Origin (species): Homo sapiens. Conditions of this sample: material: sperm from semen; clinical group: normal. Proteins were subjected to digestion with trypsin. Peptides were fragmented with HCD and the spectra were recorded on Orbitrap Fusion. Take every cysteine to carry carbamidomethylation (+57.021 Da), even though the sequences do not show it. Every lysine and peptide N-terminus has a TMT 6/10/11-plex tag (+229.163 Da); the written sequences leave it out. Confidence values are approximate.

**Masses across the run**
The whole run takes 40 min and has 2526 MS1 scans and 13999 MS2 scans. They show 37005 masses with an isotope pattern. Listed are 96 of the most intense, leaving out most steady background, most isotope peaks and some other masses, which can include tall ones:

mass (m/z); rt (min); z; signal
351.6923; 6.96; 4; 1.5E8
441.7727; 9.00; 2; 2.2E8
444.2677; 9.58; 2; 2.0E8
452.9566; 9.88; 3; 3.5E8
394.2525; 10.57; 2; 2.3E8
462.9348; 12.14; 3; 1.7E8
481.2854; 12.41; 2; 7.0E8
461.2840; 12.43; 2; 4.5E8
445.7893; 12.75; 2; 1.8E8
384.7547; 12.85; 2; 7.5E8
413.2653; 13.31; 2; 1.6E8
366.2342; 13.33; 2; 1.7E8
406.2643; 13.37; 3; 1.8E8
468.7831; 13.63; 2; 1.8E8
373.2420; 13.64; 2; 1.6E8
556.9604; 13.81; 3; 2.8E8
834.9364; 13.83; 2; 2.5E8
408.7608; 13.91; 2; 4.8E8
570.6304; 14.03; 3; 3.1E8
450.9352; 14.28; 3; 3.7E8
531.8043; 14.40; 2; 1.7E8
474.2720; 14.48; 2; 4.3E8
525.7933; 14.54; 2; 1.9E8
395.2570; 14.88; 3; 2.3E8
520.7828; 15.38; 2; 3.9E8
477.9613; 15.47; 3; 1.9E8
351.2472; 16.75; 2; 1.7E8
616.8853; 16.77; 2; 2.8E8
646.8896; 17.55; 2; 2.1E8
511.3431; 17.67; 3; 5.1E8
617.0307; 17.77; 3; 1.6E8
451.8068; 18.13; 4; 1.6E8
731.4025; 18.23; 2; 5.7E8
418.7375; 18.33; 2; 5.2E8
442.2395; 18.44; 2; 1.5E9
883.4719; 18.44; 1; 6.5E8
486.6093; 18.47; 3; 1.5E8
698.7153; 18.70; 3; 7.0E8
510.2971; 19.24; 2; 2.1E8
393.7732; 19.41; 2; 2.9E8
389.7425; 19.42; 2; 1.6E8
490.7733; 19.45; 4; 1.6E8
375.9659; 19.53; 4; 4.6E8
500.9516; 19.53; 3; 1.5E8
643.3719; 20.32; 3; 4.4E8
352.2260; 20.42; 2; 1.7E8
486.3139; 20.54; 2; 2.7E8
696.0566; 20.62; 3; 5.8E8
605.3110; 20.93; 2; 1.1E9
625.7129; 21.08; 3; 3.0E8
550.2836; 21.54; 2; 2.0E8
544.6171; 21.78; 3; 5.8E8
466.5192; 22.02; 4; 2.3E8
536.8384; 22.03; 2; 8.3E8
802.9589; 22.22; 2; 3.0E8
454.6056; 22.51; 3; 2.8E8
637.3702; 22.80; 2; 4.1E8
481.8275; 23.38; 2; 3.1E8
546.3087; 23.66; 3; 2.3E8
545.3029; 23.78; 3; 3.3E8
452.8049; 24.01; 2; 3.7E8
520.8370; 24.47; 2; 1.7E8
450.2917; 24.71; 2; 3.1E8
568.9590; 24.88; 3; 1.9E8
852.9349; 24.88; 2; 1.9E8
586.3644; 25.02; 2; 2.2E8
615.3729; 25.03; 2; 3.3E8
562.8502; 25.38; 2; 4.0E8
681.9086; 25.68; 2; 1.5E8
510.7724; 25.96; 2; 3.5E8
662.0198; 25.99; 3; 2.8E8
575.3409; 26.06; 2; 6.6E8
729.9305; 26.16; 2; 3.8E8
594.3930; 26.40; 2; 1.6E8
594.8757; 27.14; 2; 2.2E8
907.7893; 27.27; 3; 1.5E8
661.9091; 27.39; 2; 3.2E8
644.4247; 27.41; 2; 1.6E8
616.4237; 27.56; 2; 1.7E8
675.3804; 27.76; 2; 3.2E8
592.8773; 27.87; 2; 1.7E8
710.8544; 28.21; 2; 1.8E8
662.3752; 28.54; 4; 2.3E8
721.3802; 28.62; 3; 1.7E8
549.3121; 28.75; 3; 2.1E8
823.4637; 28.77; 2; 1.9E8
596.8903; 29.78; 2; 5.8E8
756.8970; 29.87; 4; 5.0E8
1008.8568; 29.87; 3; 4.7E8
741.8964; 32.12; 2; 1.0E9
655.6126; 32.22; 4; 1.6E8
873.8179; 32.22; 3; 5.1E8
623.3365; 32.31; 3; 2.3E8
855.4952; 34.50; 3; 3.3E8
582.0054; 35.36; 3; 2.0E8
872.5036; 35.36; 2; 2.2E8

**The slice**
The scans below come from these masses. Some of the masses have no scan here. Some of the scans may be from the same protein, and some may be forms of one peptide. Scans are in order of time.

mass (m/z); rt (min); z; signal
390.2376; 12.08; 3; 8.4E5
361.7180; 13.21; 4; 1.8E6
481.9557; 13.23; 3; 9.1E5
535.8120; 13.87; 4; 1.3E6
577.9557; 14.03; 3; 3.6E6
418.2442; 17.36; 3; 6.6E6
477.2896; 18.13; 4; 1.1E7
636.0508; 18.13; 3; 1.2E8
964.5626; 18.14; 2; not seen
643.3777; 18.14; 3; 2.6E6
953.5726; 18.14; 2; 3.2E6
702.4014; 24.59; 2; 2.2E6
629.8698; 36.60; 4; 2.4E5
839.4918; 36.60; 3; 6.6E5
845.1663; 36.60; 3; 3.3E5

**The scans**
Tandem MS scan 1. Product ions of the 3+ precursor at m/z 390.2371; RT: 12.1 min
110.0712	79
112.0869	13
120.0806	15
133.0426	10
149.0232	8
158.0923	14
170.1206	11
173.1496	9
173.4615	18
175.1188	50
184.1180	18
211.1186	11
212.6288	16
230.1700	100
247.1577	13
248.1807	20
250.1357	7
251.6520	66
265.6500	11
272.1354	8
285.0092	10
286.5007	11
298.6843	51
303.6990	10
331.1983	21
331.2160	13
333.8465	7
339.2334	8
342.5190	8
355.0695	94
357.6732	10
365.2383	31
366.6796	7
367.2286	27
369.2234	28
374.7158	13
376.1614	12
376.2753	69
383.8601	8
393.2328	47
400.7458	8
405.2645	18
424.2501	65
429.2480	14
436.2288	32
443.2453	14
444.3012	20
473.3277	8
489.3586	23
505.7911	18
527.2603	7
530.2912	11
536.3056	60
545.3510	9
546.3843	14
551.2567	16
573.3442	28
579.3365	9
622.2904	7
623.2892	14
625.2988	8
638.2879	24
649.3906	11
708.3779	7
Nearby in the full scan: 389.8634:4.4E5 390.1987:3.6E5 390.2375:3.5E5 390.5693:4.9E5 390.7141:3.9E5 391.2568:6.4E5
Peak assignments: 175.12: y1 +R; 369.22: y3 +PP; 298.68: y5^2 +AR; 331.22: b1 +T; 444.30: b2 +L; 573.34: b3 +E; 400.75: b5^2 +AR; 158.09: y1-17; 579.34: y5-17; 708.38: y6-17; 545.35: a3; 112.09: R-17 immonium; 230.17: intact tag
Sequence: TLEARPPR 0.95

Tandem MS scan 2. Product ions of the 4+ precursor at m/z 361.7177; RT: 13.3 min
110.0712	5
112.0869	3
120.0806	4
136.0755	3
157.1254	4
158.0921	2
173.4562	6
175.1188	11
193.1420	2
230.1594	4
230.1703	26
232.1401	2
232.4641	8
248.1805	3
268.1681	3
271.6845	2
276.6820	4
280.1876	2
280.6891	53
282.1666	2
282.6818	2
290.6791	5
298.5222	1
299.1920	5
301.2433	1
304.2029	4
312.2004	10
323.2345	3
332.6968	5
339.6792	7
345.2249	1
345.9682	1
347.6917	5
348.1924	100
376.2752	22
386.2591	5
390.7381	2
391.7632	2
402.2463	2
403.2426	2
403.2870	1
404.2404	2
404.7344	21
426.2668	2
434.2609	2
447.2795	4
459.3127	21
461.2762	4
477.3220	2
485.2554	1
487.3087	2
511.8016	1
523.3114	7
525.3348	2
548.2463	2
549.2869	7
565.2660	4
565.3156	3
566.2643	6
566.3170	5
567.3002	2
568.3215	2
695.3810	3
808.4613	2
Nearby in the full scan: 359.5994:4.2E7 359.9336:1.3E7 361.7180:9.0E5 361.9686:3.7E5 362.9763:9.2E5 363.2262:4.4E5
Peak assignments: 376.28: y1 +K; 523.31: y2 +M(ox); 290.68: b3^2 +RGH; 695.38: b4 +D; 348.19: b4^2; 232.46: b4^3; 808.46: b5 +L; 404.73: b5^2; 461.28: b6^2 +I; 459.31: y2-64; 426.27: b2-17; 282.17: b3-17^2; 339.68: b4-17^2; 110.07: H immonium; 112.09: R-17 immonium; 230.17: intact tag
Sequence: RGHDLIM(ox)K 0.99

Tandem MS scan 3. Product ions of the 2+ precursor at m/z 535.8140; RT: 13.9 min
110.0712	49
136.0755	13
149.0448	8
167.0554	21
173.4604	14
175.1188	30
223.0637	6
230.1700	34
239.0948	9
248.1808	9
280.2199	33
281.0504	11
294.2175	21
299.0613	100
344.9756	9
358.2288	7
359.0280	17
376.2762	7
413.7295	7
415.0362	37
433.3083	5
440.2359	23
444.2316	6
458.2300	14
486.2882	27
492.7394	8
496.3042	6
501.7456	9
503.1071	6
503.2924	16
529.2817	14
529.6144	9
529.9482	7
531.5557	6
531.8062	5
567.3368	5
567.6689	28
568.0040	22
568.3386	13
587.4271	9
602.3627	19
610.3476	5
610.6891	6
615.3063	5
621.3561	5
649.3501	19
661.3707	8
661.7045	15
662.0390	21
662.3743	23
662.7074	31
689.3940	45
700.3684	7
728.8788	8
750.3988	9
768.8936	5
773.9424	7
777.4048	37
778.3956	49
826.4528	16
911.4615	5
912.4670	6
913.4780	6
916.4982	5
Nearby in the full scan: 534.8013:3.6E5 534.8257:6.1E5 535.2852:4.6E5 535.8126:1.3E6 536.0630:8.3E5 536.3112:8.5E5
Peak assignments: no ion series assigned
Sequence: unassigned

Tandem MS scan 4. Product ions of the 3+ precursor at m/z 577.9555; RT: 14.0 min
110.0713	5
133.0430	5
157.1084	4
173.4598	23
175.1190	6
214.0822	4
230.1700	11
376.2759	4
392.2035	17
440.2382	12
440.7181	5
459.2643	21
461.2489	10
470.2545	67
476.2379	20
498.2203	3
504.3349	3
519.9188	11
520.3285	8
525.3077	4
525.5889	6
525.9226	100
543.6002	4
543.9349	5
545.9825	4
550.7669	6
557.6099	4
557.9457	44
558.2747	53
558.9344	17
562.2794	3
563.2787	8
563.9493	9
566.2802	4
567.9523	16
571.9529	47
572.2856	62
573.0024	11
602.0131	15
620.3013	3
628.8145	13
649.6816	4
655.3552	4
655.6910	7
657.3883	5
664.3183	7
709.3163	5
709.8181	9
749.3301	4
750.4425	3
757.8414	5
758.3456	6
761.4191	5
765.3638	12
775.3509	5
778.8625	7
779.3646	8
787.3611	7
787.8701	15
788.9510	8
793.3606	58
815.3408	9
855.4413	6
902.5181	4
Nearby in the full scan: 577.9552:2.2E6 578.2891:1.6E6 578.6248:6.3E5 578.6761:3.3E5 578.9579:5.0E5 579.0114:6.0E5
Peak assignments: no ion series assigned
Sequence: unknown

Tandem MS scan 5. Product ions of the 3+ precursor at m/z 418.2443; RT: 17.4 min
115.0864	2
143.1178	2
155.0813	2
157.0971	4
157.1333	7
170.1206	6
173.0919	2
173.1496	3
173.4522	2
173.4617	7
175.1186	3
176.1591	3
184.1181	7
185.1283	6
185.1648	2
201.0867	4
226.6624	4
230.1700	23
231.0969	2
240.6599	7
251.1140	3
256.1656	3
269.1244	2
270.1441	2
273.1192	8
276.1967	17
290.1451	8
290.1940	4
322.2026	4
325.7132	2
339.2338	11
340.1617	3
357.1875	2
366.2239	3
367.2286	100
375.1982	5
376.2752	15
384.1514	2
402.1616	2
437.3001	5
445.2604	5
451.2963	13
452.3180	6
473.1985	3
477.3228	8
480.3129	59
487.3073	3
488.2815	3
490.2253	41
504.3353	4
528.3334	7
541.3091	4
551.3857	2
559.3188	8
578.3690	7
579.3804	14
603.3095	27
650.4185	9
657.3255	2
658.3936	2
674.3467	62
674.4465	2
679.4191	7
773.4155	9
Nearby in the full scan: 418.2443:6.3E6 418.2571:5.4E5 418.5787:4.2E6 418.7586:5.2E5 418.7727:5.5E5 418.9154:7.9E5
Peak assignments: 290.15: y2 +RD; 490.23: y4 +AE; 603.31: y5 +L; 674.35: y6 +A; 773.42: y7 +V; 367.23: b1 +H; 184.12: b1^2; 480.31: b2 +L; 240.66: b2^2; 579.38: b3 +V; 290.19: b3^2; 650.42: b4 +A; 325.71: b4^2; 273.12: y2-17; 402.16: y3-17; 473.20: y4-17; 657.33: y6-17; 339.23: a1; 452.32: a2; 551.39: a3; 157.13: AL-28 internal; 173.09: AE-28 internal; 185.13: AL internal; 201.09: AE internal; 256.17: ALA internal; 357.19: AER internal; 230.17: intact tag
Sequence: HLVALAERD 0.99

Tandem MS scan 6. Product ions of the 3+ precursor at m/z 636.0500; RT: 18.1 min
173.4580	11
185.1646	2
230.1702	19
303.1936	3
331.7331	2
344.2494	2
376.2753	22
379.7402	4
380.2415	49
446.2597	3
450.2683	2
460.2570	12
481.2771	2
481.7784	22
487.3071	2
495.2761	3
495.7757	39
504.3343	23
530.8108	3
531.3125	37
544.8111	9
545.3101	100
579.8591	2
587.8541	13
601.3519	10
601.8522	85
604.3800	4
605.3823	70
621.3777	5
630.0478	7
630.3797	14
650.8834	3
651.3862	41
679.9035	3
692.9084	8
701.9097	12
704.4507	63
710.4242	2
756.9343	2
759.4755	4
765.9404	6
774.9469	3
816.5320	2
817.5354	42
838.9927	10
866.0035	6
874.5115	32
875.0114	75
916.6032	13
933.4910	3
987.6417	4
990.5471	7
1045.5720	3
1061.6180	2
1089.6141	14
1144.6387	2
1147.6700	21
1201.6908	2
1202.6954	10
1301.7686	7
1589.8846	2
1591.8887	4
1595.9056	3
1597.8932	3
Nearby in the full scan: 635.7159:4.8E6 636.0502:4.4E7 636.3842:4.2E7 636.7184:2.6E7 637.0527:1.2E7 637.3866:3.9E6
Peak assignments: 376.28: y1 +K; 504.33: y2 +Q; 605.38: y3 +T; 303.19: y3^2; 704.45: y4 +V; 817.54: y5 +I; 916.60: y6 +V; 987.64: y7 +A; 1147.67: y8 +C; 759.48: b3 +GKD; 380.24: b3^2; 460.26: b4^2 +C; 990.55: b5 +A; 495.78: b5^2; 1089.61: b6 +V; 545.31: b6^2; 1202.70: b7 +I; 601.85: b7^2; 1301.77: b8 +V; 651.39: b8^2; 701.91: b9^2 +T; 765.94: b10^2 +Q; 487.31: y2-17; 692.91: b9-18^2; 756.93: b10-18^2; 1061.62: a6; 630.05: prec-18^3; 630.38: prec-17^3; 230.17: intact tag
Sequence: GKDCAVIVTQK 0.99

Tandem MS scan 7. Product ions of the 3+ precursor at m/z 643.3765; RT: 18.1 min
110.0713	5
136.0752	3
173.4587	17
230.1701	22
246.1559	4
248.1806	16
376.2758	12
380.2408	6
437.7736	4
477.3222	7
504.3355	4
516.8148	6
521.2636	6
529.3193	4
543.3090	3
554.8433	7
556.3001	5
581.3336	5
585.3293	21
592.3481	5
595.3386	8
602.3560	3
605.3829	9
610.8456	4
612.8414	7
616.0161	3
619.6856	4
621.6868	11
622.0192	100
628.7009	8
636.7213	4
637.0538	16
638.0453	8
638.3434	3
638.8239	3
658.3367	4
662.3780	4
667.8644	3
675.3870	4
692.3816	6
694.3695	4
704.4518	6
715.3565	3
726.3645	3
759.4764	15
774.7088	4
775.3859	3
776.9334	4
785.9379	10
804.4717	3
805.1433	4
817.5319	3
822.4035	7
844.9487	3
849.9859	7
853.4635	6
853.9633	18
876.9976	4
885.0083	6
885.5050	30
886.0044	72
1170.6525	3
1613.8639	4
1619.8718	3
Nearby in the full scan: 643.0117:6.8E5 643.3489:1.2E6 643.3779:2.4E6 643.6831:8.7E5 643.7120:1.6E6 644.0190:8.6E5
Peak assignments: no ion series assigned
Sequence: unassigned

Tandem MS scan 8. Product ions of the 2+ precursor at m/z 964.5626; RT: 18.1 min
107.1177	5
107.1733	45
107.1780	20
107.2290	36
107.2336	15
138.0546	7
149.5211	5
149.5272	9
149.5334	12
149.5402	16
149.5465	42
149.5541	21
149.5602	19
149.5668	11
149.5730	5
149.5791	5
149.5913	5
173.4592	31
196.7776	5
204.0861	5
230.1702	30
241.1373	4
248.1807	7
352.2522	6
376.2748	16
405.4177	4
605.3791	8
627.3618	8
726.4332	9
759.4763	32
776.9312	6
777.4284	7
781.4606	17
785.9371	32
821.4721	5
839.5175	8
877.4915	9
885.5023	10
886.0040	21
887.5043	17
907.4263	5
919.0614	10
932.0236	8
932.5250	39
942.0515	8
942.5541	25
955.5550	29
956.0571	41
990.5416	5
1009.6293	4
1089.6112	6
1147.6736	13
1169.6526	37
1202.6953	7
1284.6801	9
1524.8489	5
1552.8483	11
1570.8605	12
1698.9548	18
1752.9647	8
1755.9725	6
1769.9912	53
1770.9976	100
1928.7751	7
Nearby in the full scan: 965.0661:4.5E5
Peak assignments: no ion series assigned
Sequence: unknown

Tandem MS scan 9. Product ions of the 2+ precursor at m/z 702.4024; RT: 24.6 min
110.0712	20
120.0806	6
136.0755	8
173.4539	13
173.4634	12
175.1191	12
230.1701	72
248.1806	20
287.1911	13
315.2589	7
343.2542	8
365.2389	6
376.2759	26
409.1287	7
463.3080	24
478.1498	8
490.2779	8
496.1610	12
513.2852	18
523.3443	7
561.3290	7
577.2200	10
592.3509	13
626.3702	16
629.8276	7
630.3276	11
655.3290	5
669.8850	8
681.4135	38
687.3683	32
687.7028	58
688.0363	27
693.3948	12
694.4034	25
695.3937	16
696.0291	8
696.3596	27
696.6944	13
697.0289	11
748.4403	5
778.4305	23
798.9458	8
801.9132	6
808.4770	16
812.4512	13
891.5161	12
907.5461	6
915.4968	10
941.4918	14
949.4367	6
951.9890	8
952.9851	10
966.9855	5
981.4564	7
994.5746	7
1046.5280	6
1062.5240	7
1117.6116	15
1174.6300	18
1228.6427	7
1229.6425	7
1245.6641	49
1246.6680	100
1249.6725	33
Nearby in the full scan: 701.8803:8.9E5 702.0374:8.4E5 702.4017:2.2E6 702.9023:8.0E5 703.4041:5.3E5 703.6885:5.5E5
Peak assignments: 376.28: y1 +K; 463.31: y2 +S; 592.35: y3 +E; 778.43: y4 +W; 891.52: y5 +L; 1117.61: y7 +PE; 287.19: b1 +G; 513.29: b3 +PE; 626.37: b4 +L; 812.45: b5 +W; 941.49: b6 +E; 693.39: prec-18^2; 230.17: intact tag
Sequence: GPELWESK 0.99

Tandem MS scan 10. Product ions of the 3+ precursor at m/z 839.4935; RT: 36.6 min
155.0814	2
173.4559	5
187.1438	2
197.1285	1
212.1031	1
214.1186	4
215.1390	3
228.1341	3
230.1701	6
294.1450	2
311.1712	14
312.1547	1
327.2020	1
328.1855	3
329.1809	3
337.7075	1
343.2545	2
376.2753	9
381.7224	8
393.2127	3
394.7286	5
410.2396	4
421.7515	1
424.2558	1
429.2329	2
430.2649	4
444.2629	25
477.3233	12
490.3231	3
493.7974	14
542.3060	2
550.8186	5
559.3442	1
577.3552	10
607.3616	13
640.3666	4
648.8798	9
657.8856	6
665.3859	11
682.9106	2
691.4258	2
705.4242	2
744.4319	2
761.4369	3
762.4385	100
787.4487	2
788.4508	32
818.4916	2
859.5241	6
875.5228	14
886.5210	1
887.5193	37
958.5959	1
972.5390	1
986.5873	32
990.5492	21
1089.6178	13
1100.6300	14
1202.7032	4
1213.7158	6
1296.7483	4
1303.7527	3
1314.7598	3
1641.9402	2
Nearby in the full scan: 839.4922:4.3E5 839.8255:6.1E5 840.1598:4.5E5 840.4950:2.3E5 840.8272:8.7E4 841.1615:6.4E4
Peak assignments: 376.28: y1 +K; 477.32: y2 +T; 665.39: y4 +GM; 762.44: y5 +P; 381.72: y5^2; 875.52: y6 +L; 990.55: y7 +D; 1089.62: y8 +V; 1202.70: y9 +L; 1303.75: y10 +T; 343.25: b1 +I; 490.32: b2 +F; 577.36: b3 +S; 788.45: b5 +PN; 887.52: b6 +V; 986.59: b7 +V; 1100.63: b8 +N; 1213.72: b9 +L; 1314.76: b10 +T; 1641.94: b13 +LVD; 744.43: y5-18; 972.54: y7-18; 559.34: b3-18; 1296.75: b10-18; 859.52: a6; 958.60: a7; 155.08: PG internal; 187.14: LT-28 internal; 197.13: LT-18 internal; 212.10: PN internal; 214.12: NV internal; 215.14: LT internal; 228.13: NL internal; 311.17: PNV internal; 327.20: VNL internal; 328.19: LVD internal; 329.18: NLT internal; 410.24: PNVV internal; 429.23: TLVD internal; 230.17: intact tag
Sequence: IFSPNVVNLTLVDLPGMTK 0.99

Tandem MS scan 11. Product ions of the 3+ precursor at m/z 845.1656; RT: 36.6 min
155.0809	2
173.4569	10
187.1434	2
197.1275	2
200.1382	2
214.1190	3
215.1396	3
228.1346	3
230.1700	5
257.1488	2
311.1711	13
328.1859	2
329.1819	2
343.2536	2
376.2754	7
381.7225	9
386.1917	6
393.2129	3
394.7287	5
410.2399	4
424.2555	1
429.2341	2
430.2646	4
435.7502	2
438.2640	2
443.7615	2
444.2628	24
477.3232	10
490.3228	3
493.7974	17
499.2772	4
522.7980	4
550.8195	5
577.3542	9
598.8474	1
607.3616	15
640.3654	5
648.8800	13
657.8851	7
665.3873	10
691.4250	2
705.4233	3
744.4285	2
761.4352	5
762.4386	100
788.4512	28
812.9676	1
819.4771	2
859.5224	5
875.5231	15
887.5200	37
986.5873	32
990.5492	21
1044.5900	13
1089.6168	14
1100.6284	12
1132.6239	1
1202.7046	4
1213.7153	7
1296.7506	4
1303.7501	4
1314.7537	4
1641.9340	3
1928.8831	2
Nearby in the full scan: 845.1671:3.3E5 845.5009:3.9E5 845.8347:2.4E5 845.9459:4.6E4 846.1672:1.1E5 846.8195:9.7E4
Peak assignments: 376.28: y1 +K; 477.32: y2 +T; 665.39: y4 +GM; 343.25: b1 +I; 490.32: b2 +F; 577.35: b3 +S; 788.45: b5 +PN; 887.52: b6 +V; 986.59: b7 +V; 1100.63: b8 +N; 1213.72: b9 +L; 1314.75: b10 +T; 1641.93: b13 +LVD; 1296.75: b10-18; 859.52: a6; 311.17: PNV internal; 328.19: LVD internal; 329.18: NLT internal; 410.24: PNVV internal; 429.23: TLVD internal; 230.17: intact tag
Sequence: IFSPNVVNLTLVDLP(ox)GMTK as its M+1 isotope 0.55; IFSPNVVNLTLVDLPGM(ox)TK as its M+1 isotope 0.35
Too few site-determining ions to place the modification firmly.

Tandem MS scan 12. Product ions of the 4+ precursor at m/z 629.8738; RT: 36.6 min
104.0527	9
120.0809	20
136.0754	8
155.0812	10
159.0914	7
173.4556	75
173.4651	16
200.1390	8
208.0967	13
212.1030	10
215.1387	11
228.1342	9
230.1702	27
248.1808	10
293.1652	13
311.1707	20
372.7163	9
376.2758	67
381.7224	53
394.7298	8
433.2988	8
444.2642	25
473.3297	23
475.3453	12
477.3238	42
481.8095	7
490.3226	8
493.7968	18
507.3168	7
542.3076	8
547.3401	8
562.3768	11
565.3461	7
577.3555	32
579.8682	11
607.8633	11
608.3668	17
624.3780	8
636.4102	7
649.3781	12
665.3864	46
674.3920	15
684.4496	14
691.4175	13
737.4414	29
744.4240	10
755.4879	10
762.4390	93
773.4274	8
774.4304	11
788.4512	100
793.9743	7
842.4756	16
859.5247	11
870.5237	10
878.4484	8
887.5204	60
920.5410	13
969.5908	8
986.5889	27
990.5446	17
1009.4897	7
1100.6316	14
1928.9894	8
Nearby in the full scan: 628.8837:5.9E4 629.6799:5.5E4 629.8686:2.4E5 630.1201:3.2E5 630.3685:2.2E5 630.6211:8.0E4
The same neutral mass as scan 10, at another charge and at about the same time. Shared peaks include that scan's b7, b8, y1, y2, y4, y5, y5^2 and y7.
Peak assignments: 376.28: y1 +K; 477.32: y2 +T; 608.37: y3 +M; 665.39: y4 +G; 762.44: y5 +P; 381.72: y5^2; 990.54: y7 +DL; 490.32: b2 +IF; 577.36: b3 +S; 788.45: b5 +PN; 887.52: b6 +V; 986.59: b7 +V; 1100.63: b8 +N; 744.42: y5-18; 372.72: y5-18^2; 859.52: a6; 155.08: PG internal; 200.14: NL-28 internal; 212.10: PN internal; 215.14: LT internal; 228.13: NL internal; 311.17: PNV internal; 104.05: M immonium; 120.08: F immonium; 230.17: intact tag
Sequence: IFSPNVVNLTLVDLPGMTK 0.90
Likely co-fragmented peptide: LILDWVPYINGK/3 at m/z 630.38, with 433.30: y2; 547.34: y3; 684.45: b4; 870.52: b5; 920.54: y6

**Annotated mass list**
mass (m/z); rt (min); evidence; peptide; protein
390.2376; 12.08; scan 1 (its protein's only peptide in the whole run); TLEARPPR; PLA2G4D (rests on one peptide)
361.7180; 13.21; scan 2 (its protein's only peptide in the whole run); RGHDLIM(ox)K; DNAJA4 (rests on one peptide)
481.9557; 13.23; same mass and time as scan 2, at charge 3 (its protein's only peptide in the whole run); RGHDLIM(ox)K; DNAJA4 (rests on one peptide)
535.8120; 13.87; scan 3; no label; -
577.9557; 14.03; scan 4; no label; -
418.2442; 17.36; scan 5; HLVALAERD; PSMA6
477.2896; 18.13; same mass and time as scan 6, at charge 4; GKDCAVIVTQK; PSMA6
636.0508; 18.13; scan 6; GKDCAVIVTQK; PSMA6
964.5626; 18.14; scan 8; no label; -
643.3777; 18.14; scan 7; no label; -
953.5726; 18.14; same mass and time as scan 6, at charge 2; GKDCAVIVTQK; PSMA6
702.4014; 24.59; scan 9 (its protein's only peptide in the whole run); GPELWESK; WASHC5 (rests on one peptide)
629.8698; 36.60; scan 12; IFSPNVVNLTLVDLPGMTK; DNM1L
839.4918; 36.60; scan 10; IFSPNVVNLTLVDLPGMTK; DNM1L
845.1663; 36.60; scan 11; IFSPNVVNLTLVDLP(ox)GMTK as its M+1 isotope (site uncertain); DNM1L

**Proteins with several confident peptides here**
- Scans 5 and 6: 2 peptides of Proteasome subunit alpha type-6 (PSMA6, P60900). These scans cover residues 44-54 and 238-246 of its 246 residues.